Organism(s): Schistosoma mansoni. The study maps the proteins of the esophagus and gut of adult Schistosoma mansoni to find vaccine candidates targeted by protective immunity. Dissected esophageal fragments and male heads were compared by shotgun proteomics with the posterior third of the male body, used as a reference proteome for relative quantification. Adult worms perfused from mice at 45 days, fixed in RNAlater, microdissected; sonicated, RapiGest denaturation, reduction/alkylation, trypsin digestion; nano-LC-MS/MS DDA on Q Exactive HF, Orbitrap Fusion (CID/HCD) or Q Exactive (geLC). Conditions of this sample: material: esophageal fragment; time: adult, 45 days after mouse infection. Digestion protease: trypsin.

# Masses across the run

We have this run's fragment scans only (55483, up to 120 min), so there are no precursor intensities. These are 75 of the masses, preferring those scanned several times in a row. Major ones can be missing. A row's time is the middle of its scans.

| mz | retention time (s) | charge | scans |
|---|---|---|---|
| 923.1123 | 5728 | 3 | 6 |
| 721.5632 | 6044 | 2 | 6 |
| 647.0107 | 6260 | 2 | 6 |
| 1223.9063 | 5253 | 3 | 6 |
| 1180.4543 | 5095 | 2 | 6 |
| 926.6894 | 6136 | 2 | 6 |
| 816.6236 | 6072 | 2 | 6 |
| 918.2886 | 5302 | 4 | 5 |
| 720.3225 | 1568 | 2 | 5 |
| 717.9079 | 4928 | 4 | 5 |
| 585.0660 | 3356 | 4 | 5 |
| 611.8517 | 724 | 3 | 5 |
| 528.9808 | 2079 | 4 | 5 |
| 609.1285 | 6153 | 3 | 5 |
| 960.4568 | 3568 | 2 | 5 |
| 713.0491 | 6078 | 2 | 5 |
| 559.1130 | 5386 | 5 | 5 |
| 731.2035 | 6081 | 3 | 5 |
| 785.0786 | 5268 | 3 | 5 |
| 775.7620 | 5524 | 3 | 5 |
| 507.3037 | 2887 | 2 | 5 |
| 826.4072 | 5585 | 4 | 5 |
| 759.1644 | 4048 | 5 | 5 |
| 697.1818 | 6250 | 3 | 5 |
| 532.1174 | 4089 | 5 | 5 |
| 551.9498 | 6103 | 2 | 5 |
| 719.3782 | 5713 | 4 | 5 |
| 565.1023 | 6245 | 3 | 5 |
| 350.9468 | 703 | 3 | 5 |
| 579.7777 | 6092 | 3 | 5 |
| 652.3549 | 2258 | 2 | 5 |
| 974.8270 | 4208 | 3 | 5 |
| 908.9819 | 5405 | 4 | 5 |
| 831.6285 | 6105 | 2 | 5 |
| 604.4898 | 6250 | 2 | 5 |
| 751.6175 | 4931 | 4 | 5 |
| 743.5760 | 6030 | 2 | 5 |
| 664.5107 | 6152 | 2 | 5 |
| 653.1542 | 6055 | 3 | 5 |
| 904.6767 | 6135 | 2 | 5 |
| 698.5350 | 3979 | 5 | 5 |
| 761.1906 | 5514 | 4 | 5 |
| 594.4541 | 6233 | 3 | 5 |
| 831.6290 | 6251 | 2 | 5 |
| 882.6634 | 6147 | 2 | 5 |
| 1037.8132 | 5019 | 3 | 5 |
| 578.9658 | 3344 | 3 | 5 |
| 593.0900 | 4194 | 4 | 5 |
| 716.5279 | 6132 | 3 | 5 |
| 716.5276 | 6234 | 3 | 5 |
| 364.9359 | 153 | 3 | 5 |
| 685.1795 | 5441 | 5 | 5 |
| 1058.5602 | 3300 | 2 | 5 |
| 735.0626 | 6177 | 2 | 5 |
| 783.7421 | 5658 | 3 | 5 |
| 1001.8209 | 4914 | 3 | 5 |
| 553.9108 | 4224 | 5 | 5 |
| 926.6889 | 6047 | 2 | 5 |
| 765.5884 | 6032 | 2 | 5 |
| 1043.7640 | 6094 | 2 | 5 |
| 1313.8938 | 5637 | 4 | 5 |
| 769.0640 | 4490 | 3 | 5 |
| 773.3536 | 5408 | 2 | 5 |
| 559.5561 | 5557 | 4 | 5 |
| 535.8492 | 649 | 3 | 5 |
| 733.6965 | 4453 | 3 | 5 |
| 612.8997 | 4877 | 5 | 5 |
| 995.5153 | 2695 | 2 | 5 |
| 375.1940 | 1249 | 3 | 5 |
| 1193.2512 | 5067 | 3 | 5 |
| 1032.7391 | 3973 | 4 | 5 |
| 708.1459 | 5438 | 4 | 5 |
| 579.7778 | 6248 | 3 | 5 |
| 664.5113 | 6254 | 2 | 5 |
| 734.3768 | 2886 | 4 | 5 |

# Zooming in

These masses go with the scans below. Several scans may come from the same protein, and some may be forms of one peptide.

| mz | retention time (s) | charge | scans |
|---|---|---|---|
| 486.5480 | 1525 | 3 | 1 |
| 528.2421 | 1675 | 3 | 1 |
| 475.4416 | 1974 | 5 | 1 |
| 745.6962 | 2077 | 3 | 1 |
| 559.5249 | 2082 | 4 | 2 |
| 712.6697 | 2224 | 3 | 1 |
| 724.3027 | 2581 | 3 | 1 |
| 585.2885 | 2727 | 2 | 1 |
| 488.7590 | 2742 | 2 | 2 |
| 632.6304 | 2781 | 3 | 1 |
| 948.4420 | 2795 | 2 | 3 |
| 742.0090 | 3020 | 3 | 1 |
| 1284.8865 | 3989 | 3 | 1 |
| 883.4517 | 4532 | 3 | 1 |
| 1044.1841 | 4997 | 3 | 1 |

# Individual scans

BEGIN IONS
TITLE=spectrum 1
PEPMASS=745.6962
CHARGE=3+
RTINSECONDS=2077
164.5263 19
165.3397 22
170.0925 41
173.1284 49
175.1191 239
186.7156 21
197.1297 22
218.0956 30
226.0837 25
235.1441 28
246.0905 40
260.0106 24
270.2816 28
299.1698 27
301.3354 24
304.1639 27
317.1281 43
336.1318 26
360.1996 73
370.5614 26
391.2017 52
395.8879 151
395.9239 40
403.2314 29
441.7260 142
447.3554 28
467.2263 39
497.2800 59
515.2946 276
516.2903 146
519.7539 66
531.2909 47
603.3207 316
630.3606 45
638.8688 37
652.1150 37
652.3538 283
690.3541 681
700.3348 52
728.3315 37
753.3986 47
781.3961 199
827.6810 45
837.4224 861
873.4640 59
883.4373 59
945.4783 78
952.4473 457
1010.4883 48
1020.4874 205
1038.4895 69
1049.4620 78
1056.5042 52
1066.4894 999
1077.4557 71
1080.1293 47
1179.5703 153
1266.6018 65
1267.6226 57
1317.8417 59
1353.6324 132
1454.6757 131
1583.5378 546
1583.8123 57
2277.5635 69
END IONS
Assignment: RLTGSHETSSINDFSSGVANR, high, 99%
Protein: Glutamine synthetase (G4V9E4)
Peak assignments: y1 at 175.1191 | y3 at 360.1996 | b7^2 at 391.2017 | b8^2 at 441.7260 | b5-H2O at 497.2800 | b5 at 515.2946 | y5 at 516.2903 | b10-H2O^2 at 519.7539 | y6 at 603.3207 | b6 at 652.3538 | y7 at 690.3541 | a7 at 753.3986 | b7 at 781.3961 | y8 at 837.4224 | y9 at 952.4473 | b10-H2O at 1038.4895 | y10-NH3 at 1049.4620 | b10 at 1056.5042 | y10 at 1066.4894 | y11 at 1179.5703 | y12 at 1266.6018 | y13 at 1353.6324 | y14 at 1454.6757

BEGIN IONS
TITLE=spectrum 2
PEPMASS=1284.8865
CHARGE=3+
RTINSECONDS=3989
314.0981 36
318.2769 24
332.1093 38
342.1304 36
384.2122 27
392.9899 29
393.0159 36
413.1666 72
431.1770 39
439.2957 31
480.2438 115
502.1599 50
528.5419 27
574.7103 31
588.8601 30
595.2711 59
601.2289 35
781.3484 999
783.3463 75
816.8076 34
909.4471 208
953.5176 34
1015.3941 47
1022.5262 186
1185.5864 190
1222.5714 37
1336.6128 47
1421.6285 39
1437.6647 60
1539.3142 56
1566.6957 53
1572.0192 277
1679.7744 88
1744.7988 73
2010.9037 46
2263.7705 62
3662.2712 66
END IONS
Assignment: VPEDC[+57.0215]PMWNFDGSSTGQAEGSNSDVYLKPC[+57.0215]AMFR, low, 60%
Protein: Glutamine synthetase (G4V9E4), if the peptide is right
Peak assignments: internal PED at 342.1304 | internal PEDC[+57.0215] at 502.1599 | b5 at 601.2289 | y6 at 781.3484 | y7 at 909.4471 | b8 at 1015.3941 | y8 at 1022.5262 | y9 at 1185.5864 | y15 at 1744.7988

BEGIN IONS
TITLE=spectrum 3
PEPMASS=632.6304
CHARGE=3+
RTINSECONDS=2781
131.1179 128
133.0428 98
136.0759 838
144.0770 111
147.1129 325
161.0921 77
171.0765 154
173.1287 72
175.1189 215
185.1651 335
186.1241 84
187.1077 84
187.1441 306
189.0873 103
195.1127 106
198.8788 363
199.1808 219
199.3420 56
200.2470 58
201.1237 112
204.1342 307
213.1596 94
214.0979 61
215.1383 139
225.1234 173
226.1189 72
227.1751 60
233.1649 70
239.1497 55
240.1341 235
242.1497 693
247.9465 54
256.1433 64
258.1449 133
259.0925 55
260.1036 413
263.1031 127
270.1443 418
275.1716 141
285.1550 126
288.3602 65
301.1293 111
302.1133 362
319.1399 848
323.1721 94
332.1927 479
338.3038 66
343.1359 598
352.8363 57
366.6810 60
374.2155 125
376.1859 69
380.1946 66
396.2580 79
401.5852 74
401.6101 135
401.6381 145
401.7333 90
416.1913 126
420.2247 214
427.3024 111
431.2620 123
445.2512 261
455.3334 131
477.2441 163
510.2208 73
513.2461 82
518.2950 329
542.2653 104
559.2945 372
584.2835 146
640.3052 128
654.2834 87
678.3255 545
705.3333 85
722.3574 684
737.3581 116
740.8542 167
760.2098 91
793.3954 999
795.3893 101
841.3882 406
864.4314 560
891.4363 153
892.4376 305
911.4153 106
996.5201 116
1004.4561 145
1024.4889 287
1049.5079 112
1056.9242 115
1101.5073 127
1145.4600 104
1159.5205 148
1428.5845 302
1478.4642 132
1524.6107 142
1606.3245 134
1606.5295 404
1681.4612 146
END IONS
Assignment: NGFPPPQGPYYC[+57.0215]SVGAGK, high, 99%
Protein: Glutamine synthetase (G4V9E4)
Peak assignments: immonium C(cam) at 133.0428 | immonium Y at 136.0759 | a2 at 144.0770 | y1 at 147.1129 | y2-H2O at 186.1241 | y2-NH3 at 187.1077 | y2 at 204.1342 | y3-NH3 at 258.1449 | y3 at 275.1716 | internal VGAG at 285.1550 | b3-H2O at 301.1293 | b3-NH3 at 302.1133 | b3 at 319.1399 | internal PPQ at 323.1721 | y4 at 332.1927 | internal PPQG at 380.1946 | b4 at 416.1913 | internal PPPQ at 420.2247 | y5 at 431.2620 | internal PPPQG at 477.2441 | b5 at 513.2461 | y6 at 518.2950 | internal PPQGPY at 640.3052 | y7 at 678.3255 | y14^2 at 740.8542 | b8 at 795.3893 | y8 at 841.3882 | b9 at 892.4376 | y9 at 1004.4561 | y10 at 1101.5073

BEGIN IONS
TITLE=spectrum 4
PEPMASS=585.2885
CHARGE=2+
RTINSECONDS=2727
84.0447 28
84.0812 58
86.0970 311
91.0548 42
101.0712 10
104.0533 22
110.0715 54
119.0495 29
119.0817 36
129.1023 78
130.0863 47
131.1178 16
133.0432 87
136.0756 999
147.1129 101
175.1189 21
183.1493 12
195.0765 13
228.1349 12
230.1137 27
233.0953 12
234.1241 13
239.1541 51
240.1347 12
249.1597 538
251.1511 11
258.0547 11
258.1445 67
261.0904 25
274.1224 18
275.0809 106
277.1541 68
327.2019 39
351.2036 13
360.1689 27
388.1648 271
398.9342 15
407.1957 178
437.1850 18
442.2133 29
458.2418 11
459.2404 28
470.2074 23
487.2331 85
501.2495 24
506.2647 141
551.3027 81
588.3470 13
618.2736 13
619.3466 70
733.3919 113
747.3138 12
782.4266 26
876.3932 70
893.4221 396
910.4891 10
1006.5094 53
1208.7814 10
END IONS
Assignment: YLC[+57.0215]NLVMEK, high, 99%
Protein: Glutamine synthetase (G4V9E4)
Peak assignments: immonium E-H2O at 84.0447 | immonium K-NH3 at 84.0812 | immonium L/I at 86.0970 | immonium M at 104.0533 | y1-H2O at 129.1023 | y1-NH3 at 130.0863 | immonium C(cam) at 133.0432 | immonium Y at 136.0756 | y1 at 147.1129 | internal NL at 228.1349 | internal ME-CO at 233.0953 | a2 at 249.1597 | y2-H2O at 258.1445 | internal ME at 261.0904 | internal LC[+57.0215] at 274.1224 | internal C[+57.0215]N at 275.0809 | b2 at 277.1541 | internal NLV at 327.2019 | internal LC[+57.0215]N at 388.1648 | y3 at 407.1957 | b3 at 437.1850 | internal NLVM at 458.2418 | internal C[+57.0215]NLV at 487.2331 | internal LC[+57.0215]NL at 501.2495 | y4 at 506.2647 | y5 at 619.3466 | y6 at 733.3919 | y7 at 893.4221 | y8 at 1006.5094

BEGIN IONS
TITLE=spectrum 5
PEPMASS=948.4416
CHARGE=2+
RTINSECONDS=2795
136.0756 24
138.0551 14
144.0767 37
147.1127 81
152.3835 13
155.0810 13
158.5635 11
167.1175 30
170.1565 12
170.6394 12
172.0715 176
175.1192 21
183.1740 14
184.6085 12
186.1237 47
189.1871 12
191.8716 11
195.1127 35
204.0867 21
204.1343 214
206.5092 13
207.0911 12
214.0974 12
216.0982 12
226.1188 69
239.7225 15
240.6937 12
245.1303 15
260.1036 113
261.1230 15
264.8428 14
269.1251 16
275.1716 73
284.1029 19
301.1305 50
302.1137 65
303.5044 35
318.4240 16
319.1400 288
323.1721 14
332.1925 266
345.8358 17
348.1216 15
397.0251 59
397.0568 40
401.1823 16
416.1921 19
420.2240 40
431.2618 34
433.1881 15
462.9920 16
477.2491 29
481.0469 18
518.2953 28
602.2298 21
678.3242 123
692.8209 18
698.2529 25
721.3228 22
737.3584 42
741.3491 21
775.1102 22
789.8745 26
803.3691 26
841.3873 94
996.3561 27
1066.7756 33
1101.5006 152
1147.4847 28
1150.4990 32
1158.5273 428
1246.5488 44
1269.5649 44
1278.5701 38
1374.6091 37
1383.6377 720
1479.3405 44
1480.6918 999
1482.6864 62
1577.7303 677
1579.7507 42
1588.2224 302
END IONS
The same neutral mass as scan 3, in a different charge state and at about the same time. Shared peaks include that scan's y2, y3, y4, y5, y6, y7, y8 and y10.
Assignment: NGFPPPQGPYYC[+57.0215]SVGAGK, high, 99%
Protein: Glutamine synthetase (G4V9E4)
Peak assignments: immonium Y at 136.0756 | a2 at 144.0767 | y1 at 147.1127 | internal GP at 155.0810 | internal PP-CO at 167.1175 | b2 at 172.0715 | y2-H2O at 186.1237 | internal PP at 195.1127 | y2 at 204.1343 | internal PQ at 226.1188 | internal FP at 245.1303 | internal PY at 261.1230 | y3 at 275.1716 | b3-H2O at 301.1305 | b3-NH3 at 302.1137 | b3 at 319.1400 | internal PPQ at 323.1721 | y4 at 332.1925 | b4 at 416.1921 | internal PPPQ at 420.2240 | y5 at 431.2618 | internal PPPQG at 477.2491 | y6 at 518.2953 | y7 at 678.3242 | y8 at 841.3873 | y10 at 1101.5006 | y11 at 1158.5273 | y12-NH3 at 1269.5649 | y13 at 1383.6377 | y14 at 1480.6918 | y15 at 1577.7303

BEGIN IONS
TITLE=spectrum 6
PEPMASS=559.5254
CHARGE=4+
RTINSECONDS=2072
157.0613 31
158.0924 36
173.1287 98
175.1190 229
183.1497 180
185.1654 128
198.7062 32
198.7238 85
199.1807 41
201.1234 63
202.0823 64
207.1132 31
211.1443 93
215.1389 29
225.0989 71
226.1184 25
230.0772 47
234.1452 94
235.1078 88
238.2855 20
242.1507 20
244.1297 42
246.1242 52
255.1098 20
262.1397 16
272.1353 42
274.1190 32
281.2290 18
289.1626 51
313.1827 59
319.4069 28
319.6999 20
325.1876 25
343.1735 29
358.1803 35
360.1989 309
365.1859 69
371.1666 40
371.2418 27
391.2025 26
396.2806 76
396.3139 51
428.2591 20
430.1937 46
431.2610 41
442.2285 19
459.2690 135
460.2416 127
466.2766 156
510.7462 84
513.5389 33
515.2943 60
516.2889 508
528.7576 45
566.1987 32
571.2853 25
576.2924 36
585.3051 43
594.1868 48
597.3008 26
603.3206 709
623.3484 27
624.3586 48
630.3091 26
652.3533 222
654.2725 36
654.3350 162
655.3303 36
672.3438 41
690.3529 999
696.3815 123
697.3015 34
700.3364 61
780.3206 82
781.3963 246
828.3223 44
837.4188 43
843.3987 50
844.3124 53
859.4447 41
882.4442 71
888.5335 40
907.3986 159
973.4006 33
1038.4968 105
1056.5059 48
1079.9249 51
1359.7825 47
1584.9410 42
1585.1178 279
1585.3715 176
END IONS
The same neutral mass as scan 1, at another charge and at about the same time. The peaks in common include scan 1's b7^2, b10, y1, y3, y5, y6, y7 and y8.
Assignment: RLTGSHETSSINDFSSGVANR, high, 99%
Protein: Glutamine synthetase (G4V9E4)
Peak assignments: y1-NH3 at 158.0924 | internal SI-CO at 173.1287 | y1 at 175.1190 | internal SI at 201.1234 | internal ND-CO at 202.0823 | internal FS-CO at 207.1132 | internal LT at 215.1389 | internal SH at 225.0989 | internal SGV-H2O at 226.1184 | internal ND at 230.0772 | internal FS at 235.1078 | internal SGV at 244.1297 | y2-NH3 at 272.1353 | y2 at 289.1626 | y3-NH3 at 343.1735 | y3 at 360.1989 | b3 at 371.2418 | b7^2 at 391.2025 | b4 at 428.2591 | internal SIND at 430.1937 | y4 at 459.2690 | b5 at 515.2943 | y5 at 516.2889 | b10^2 at 528.7576 | b11-H2O^2 at 576.2924 | b11^2 at 585.3051 | y6 at 603.3206 | a6 at 624.3586 | b6 at 652.3533 | y7-H2O at 672.3438 | y7 at 690.3529 | b7 at 781.3963 | y8 at 837.4188 | b8 at 882.4442 | b10-H2O at 1038.4968 | b10 at 1056.5059

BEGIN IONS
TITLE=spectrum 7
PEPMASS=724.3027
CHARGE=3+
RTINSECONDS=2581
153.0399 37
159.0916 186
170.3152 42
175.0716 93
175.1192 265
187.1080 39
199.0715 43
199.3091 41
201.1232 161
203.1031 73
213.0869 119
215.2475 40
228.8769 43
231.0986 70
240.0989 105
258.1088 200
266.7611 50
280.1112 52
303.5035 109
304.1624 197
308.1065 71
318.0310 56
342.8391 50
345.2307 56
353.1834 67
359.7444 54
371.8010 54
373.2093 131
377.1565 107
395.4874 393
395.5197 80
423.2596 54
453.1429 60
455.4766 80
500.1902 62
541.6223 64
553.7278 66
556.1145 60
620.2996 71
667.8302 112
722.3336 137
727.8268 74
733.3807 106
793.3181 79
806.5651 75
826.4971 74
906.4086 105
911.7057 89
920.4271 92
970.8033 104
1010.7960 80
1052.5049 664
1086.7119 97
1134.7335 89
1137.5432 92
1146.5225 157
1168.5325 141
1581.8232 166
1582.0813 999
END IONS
Assignment: SSTEEC[+57.0215]FYDPDKC[+57.0215]EYIK, low, 60%
Protein: Dolichyl-phosphate beta-glucosyltransferase (A0A3Q0KE65), if the peptide is right
Peak assignments: b2 at 175.0716 | b3-H2O at 258.1088 | y3 at 423.2596 | y8 at 1052.5049

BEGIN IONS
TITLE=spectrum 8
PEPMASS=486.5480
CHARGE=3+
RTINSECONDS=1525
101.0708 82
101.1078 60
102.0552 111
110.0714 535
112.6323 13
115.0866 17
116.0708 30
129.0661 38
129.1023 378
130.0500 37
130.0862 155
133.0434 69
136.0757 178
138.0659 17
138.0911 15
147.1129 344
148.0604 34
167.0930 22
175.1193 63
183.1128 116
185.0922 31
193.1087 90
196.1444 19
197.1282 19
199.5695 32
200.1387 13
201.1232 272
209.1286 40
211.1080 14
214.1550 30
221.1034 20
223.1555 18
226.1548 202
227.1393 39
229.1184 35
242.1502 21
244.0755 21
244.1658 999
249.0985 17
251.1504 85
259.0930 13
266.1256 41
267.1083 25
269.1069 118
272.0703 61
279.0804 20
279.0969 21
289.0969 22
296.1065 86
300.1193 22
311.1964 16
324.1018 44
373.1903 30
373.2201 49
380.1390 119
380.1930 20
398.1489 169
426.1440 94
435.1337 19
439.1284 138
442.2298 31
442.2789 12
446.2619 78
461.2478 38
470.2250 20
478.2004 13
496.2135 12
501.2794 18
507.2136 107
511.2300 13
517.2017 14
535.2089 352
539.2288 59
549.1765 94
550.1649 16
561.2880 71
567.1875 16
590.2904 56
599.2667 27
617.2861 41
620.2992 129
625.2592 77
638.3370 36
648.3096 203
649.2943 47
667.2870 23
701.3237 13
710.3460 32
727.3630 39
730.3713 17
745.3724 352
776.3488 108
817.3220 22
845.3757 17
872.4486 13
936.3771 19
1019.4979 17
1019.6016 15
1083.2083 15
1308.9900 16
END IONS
Assignment: HMEHIQC[+57.0215]YDPK, high, 99%
Protein: Glutamine synthetase (G4V9E4)
Peak assignments: immonium Q at 101.0708 | immonium K at 101.1078 | immonium E at 102.0552 | immonium H at 110.0714 | y1-H2O at 129.1023 | y1-NH3 at 130.0862 | immonium C(cam) at 133.0434 | immonium Y at 136.0757 | y1 at 147.1129 | internal IQ-CO at 214.1550 | internal HI-CO at 223.1555 | y2-H2O at 226.1548 | y2-NH3 at 227.1393 | internal IQ at 242.1502 | y2 at 244.1658 | internal EH-H2O at 249.0985 | internal HI at 251.1504 | internal EH at 267.1083 | b2 at 269.1069 | internal YD at 279.0969 | internal QC[+57.0215] at 289.0969 | internal C[+57.0215]Y-CO at 296.1065 | internal C[+57.0215]Y at 324.1018 | b3-H2O at 380.1390 | internal EHI at 380.1930 | b3 at 398.1489 | internal C[+57.0215]YD at 439.1284 | a4 at 507.2136 | internal MEHI at 511.2300 | b4-H2O at 517.2017 | b4 at 535.2089 | internal QC[+57.0215]YD at 567.1875 | b6 at 776.3488 | b7 at 936.3771

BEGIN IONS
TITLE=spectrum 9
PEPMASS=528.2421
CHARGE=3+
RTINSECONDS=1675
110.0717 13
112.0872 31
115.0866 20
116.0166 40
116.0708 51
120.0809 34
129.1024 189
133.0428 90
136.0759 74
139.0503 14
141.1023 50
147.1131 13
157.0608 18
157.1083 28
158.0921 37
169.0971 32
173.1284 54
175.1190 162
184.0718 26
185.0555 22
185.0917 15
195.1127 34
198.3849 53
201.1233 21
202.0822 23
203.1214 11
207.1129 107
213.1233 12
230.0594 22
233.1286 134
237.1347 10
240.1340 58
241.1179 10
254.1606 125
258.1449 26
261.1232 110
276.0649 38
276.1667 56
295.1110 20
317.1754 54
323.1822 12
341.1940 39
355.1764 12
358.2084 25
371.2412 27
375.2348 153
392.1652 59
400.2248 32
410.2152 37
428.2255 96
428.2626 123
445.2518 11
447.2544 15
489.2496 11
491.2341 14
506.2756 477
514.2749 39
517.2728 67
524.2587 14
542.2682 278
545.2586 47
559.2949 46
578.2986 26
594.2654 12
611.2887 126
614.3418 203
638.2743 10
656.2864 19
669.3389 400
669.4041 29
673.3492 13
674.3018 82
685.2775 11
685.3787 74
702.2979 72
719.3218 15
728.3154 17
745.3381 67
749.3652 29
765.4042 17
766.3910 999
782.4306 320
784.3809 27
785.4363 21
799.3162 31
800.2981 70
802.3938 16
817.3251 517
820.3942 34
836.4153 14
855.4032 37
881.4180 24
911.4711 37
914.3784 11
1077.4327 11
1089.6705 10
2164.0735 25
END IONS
Assignment: RPSSNC[+57.0215]DPYMVTR, high, 99%
Protein: Glutamine synthetase (G4V9E4)
Peak assignments: immonium R-NH3 at 112.0872 | immonium C(cam) at 133.0428 | immonium Y at 136.0759 | y1-H2O at 157.1083 | y1-NH3 at 158.0921 | internal VT-CO at 173.1284 | y1 at 175.1190 | internal SN-H2O at 184.0718 | internal PS at 185.0917 | internal VT at 201.1233 | internal SN at 202.0822 | internal PY-CO at 233.1286 | b2-NH3 at 237.1347 | b2 at 254.1606 | internal PY at 261.1232 | internal C[+57.0215]D at 276.0649 | y2 at 276.1667 | internal YM at 295.1110 | b3-H2O at 323.1822 | b3 at 341.1940 | y3-NH3 at 358.2084 | y3 at 375.2348 | internal PYM at 392.1652 | b4-H2O at 410.2152 | b4 at 428.2255 | y4-NH3 at 489.2496 | internal PYMV at 491.2341 | y4 at 506.2756 | a5 at 514.2749 | b5-H2O at 524.2587 | b5 at 542.2682 | y5 at 669.3389 | a6 at 674.3018 | b6-NH3 at 685.2775 | b6 at 702.2979 | y6-NH3 at 749.3652 | y6 at 766.3910 | b7-H2O at 799.3162 | b7-NH3 at 800.2981 | b7 at 817.3251 | y7 at 881.4180 | b8 at 914.3784 | b9 at 1077.4327

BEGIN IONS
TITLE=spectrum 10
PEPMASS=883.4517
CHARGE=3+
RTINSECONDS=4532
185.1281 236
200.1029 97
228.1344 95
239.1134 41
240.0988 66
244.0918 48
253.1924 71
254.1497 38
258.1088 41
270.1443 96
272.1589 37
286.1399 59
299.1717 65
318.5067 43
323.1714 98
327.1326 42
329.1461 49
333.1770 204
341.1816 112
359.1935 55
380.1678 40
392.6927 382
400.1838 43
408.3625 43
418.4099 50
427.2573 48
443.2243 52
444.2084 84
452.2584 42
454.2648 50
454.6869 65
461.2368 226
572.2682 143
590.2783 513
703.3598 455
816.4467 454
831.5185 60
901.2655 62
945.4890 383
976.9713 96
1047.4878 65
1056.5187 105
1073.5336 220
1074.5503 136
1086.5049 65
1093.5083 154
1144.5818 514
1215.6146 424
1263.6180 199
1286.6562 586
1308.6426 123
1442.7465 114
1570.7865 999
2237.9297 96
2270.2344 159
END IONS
Assignment: ALSSIYNSEQIGVAAAQELIEQGEK, high, 99%
Protein: Synaptosomal associated protein, putative (A0A3Q0KF46)
Peak assignments: b2 at 185.1281 | internal AQ at 200.1029 | internal GVA at 228.1344 | internal EQ-H2O at 240.0988 | b3-H2O at 254.1497 | internal EQ at 258.1088 | b3 at 272.1589 | internal QIG at 299.1717 | internal AQE at 329.1461 | y3 at 333.1770 | b4-H2O at 341.1816 | b4 at 359.1935 | internal AAQE at 400.1838 | y4-H2O at 443.2243 | y4-NH3 at 444.2084 | b5-H2O at 454.2648 | y4 at 461.2368 | y5-H2O at 572.2682 | y5 at 590.2783 | y6 at 703.3598 | y7 at 816.4467 | y8 at 945.4890 | y9-NH3 at 1056.5187 | y9 at 1073.5336 | b10 at 1093.5083 | y10 at 1144.5818 | y11 at 1215.6146 | b12 at 1263.6180 | y12 at 1286.6562 | y14 at 1442.7465

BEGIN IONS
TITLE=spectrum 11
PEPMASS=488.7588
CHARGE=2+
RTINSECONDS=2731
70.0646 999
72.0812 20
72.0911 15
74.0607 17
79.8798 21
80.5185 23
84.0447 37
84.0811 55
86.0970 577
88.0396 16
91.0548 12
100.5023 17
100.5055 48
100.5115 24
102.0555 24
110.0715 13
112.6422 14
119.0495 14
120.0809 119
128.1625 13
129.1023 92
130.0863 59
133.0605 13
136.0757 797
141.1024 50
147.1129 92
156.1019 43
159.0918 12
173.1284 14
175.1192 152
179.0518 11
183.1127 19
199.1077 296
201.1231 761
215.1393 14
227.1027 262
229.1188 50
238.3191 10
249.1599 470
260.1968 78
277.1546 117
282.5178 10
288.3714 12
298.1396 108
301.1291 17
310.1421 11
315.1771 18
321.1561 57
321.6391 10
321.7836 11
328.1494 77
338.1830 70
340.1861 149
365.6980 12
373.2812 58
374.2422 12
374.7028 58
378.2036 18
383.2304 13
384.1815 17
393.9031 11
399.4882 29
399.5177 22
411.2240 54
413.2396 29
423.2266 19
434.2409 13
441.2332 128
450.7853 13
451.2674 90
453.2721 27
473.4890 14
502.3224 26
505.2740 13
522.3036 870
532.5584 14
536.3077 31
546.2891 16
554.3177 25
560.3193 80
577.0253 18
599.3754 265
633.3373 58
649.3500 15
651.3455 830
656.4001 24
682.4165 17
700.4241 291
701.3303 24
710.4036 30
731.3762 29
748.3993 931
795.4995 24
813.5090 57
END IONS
Assignment: DIPEALYR, high, 99%
Protein: Glutamine synthetase (G4V9E4)
Peak assignments: immonium P at 70.0646 | immonium E-H2O at 84.0447 | immonium L/I at 86.0970 | a1 at 88.0396 | immonium E at 102.0555 | immonium Y at 136.0757 | y1 at 175.1192 | internal PE-CO at 199.1077 | a2 at 201.1231 | internal PE at 227.1027 | b2 at 229.1188 | internal PEA at 298.1396 | y2-NH3 at 321.1561 | y2 at 338.1830 | internal IPE at 340.1861 | y6-H2O^2 at 365.6980 | y6^2 at 374.7028 | internal IPEA at 411.2240 | y3-NH3 at 434.2409 | y3 at 451.2674 | y4-NH3 at 505.2740 | y4 at 522.3036 | y5-H2O at 633.3373 | y5 at 651.3455 | y6-NH3 at 731.3762 | y6 at 748.3993
Likely co-fragmented peptide: YLTPEIIK/2 at m/z 488.79, with y1 at 147.1129 | y2 at 260.1968 | b2 at 277.1546 | y3 at 373.2812 | b3 at 378.2036 | y4 at 502.3224 | y5 at 599.3754 | y6 at 700.4241 | y7 at 813.5090

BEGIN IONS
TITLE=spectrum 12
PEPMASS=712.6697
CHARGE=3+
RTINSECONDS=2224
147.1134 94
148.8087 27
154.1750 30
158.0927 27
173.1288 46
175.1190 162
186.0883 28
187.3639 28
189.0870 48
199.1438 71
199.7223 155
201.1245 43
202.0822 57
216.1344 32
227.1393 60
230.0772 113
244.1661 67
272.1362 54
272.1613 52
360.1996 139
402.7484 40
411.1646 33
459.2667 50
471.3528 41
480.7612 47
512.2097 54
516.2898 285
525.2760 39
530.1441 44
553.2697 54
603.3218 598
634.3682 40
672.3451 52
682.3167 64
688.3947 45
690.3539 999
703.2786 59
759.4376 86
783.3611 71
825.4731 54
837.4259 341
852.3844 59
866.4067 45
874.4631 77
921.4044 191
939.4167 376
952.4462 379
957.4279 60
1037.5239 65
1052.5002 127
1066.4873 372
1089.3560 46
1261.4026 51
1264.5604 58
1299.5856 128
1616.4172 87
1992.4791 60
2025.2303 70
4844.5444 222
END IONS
Compared with scan 1, the neutral mass is about 99.08 Da lighter. The peaks in common include scan 1's y1, y3, y5, y6, y7, y8, y9 and y10. Moved by the same mass: that scan's b6 to 553.2697 (b5 here), b7 to 682.3167 (b6 here), b10 to 957.4279 (b9 here).
Assignment: [+57.0215]-LTGSHETSSINDFSSGVANR, medium, 65%
Protein: Glutamine synthetase (G4V9E4), if the peptide is right
Peak assignments: y1-NH3 at 158.0927 | internal SI-CO at 173.1288 | y1 at 175.1190 | internal AN at 186.0883 | internal TS at 189.0870 | internal SI at 201.1245 | internal ND-CO at 202.0822 | internal ND at 230.0772 | a2 at 244.1661 | y2-NH3 at 272.1362 | b2 at 272.1613 | y3 at 360.1996 | internal GSHE at 411.1646 | y4 at 459.2667 | y5 at 516.2898 | a5 at 525.2760 | b5 at 553.2697 | y6 at 603.3218 | y7-H2O at 672.3451 | b6 at 682.3167 | y7 at 690.3539 | b7 at 783.3611 | y8 at 837.4259 | b8-H2O at 852.3844 | b9-H2O at 939.4167 | y9 at 952.4462 | b9 at 957.4279 | b10-H2O at 1052.5002 | y10 at 1066.4873 | b12 at 1299.5856

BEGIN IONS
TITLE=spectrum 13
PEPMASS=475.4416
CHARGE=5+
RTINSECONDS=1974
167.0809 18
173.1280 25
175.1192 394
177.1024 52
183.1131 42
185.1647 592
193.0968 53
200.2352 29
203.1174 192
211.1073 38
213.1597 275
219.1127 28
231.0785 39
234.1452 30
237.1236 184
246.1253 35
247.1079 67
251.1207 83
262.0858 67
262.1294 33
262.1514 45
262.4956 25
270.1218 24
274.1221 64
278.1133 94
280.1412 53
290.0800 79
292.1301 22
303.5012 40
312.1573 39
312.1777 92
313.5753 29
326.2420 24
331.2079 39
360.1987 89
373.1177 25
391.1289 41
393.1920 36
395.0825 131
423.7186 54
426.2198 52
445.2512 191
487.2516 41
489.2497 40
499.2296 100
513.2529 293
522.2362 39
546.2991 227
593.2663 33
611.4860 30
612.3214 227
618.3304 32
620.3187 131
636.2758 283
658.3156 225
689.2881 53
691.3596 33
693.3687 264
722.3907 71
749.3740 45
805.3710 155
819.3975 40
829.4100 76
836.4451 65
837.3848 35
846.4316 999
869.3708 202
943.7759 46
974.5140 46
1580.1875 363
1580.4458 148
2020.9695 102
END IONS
Assignment: LVLC[+57.0215]ETYNYDKKPHVSNHR, high, 99%
Protein: Glutamine synthetase (G4V9E4)
Peak assignments: y1 at 175.1192 | a2 at 185.1647 | b2 at 213.1597 | y2 at 312.1777 | b3 at 326.2420 | internal C[+57.0215]ET-H2O at 373.1177 | internal C[+57.0215]ET at 391.1289 | y7^2 at 423.7186 | y3 at 426.2198 | y4 at 513.2529 | y5 at 612.3214 | y6 at 749.3740 | y13^2 at 829.4100 | y7 at 846.4316 | y8 at 974.5140
Likely co-fragmented peptide: GKDWDSVNEMSR/3 at m/z 475.21, with y2 at 262.1514 | y3 at 393.1920 | y4 at 522.2362 | y5 at 636.2758 | b6 at 689.2881

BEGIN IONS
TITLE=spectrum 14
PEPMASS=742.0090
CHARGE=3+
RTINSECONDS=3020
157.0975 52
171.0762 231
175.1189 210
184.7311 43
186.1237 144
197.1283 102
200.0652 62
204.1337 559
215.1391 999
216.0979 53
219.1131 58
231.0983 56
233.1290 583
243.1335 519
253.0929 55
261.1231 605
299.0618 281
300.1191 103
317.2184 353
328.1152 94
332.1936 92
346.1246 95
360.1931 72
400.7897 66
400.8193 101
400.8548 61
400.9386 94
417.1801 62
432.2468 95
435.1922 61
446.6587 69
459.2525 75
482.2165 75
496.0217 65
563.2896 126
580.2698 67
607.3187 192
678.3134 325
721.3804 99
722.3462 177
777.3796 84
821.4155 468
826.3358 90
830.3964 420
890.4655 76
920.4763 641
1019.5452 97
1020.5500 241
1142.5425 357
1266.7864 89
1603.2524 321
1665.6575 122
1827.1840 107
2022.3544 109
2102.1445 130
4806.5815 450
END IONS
Assignment: LEEDTEDLHHDLVDMDIGK, high, 99%
Protein: Endothelial differentiation-related factor 1 (G4VEG1)
Peak assignments: y2-H2O at 186.1237 | y2 at 204.1337 | a2 at 215.1391 | b2 at 243.1335 | y3 at 317.2184 | internal EDT-H2O at 328.1152 | internal EDT at 346.1246 | internal MDIG at 417.1801 | y4 at 432.2468 | y5 at 563.2896 | y6 at 678.3134 | y7 at 777.3796 | y8 at 890.4655 | y10 at 1142.5425
Likely co-fragmented peptide: SDPYVVVDFQGQK/2 at m/z 741.37, with b3 at 300.1191 | y3 at 332.1936 | y5 at 607.3187 | y6 at 722.3462 | y7 at 821.4155 | y9 at 1019.5452

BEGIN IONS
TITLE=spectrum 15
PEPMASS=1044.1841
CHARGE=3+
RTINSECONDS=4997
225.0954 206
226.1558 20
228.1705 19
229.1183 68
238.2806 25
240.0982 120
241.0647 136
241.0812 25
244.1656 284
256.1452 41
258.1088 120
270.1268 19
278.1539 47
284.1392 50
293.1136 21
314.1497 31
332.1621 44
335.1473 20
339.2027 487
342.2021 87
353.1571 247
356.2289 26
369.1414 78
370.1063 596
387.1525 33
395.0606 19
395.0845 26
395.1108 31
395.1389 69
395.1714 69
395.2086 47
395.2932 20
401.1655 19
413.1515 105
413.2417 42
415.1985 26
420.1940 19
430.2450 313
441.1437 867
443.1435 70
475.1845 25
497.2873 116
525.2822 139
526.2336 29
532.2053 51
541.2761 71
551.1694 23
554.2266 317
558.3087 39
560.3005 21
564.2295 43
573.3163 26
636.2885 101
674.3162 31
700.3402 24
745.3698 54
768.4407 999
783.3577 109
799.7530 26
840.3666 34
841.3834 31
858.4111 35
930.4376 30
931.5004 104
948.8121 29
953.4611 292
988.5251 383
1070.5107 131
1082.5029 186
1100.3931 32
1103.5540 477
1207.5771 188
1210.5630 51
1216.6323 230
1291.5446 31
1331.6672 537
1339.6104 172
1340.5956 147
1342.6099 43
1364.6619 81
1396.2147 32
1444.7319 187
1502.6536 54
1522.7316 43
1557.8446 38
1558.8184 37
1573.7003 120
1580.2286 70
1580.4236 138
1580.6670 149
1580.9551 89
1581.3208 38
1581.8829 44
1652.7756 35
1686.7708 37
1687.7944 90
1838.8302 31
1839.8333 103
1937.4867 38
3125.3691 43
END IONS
Assignment: SHQPWFGIEQEYALLDIDGYPLQWPK, high, 99%
Protein: Glutamine synthetase (G4V9E4)
Peak assignments: b2 at 225.0954 | y2-H2O at 226.1558 | internal LD at 229.1183 | internal EQ-H2O at 240.0982 | y2 at 244.1656 | internal PW-CO at 256.1452 | internal EQ at 258.1088 | internal PW at 284.1392 | internal EY at 293.1136 | b3-H2O at 335.1473 | internal PLQ at 339.2027 | internal LLD at 342.2021 | b3 at 353.1571 | internal EQE-H2O at 369.1414 | internal EQE at 387.1525 | internal DIDG at 401.1655 | internal ALLD at 413.2417 | y3 at 430.2450 | internal PLQW at 525.2822 | y4-NH3 at 541.2761 | y4 at 558.3087 | b5 at 636.2885 | y6 at 768.4407 | b6 at 783.3577 | b7 at 840.3666 | y7 at 931.5004 | b8 at 953.4611 | y8 at 988.5251 | b9 at 1082.5029 | y9 at 1103.5540 | b10 at 1210.5630 | y10 at 1216.6323 | y11 at 1331.6672 | b11 at 1339.6104 | y12 at 1444.7319 | b12 at 1502.6536 | y13 at 1557.8446 | b13 at 1573.7003 | b14 at 1686.7708

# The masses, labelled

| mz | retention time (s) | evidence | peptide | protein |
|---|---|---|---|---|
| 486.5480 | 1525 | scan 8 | HMEHIQC[+57.0215]YDPK | Glutamine synthetase (G4V9E4) |
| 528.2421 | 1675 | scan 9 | RPSSNC[+57.0215]DPYMVTR | Glutamine synthetase (G4V9E4) |
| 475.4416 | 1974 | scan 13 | LVLC[+57.0215]ETYNYDKKPHVSNHR | Glutamine synthetase (G4V9E4) |
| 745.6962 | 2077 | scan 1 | RLTGSHETSSINDFSSGVANR | Glutamine synthetase (G4V9E4) |
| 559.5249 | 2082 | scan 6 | RLTGSHETSSINDFSSGVANR | Glutamine synthetase (G4V9E4) |
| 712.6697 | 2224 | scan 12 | [+57.0215]-LTGSHETSSINDFSSGVANR (uncertain) | Glutamine synthetase (G4V9E4), if the peptide is right |
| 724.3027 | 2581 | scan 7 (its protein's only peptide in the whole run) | SSTEEC[+57.0215]FYDPDKC[+57.0215]EYIK (uncertain) | Dolichyl-phosphate beta-glucosyltransferase (A0A3Q0KE65), if the peptide is right (rests on one peptide) |
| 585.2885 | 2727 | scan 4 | YLC[+57.0215]NLVMEK | Glutamine synthetase (G4V9E4) |
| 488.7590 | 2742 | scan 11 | DIPEALYR | Glutamine synthetase (G4V9E4) |
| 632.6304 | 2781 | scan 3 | NGFPPPQGPYYC[+57.0215]SVGAGK | Glutamine synthetase (G4V9E4) |
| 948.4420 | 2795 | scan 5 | NGFPPPQGPYYC[+57.0215]SVGAGK | Glutamine synthetase (G4V9E4) |
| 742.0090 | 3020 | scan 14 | LEEDTEDLHHDLVDMDIGK | Endothelial differentiation-related factor 1 (G4VEG1) |
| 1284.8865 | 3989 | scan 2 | VPEDC[+57.0215]PMWNFDGSSTGQAEGSNSDVYLKPC[+57.0215]AMFR (uncertain) | Glutamine synthetase (G4V9E4), if the peptide is right |
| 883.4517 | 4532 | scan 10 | ALSSIYNSEQIGVAAAQELIEQGEK | Synaptosomal associated protein, putative (A0A3Q0KF46) |
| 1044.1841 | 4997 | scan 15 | SHQPWFGIEQEYALLDIDGYPLQWPK | Glutamine synthetase (G4V9E4) |

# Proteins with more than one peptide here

- Scans 1, 3, 4, 5, 6, 8, 9, 11, 13 and 15: 8 peptides of Glutamine synthetase (G4V9E4). These scans cover residues 98-125, 128-171, 176-183, 284-294, 302-322 and 344-356 of its 364 residues. Scans 2 and 12 may belong here too.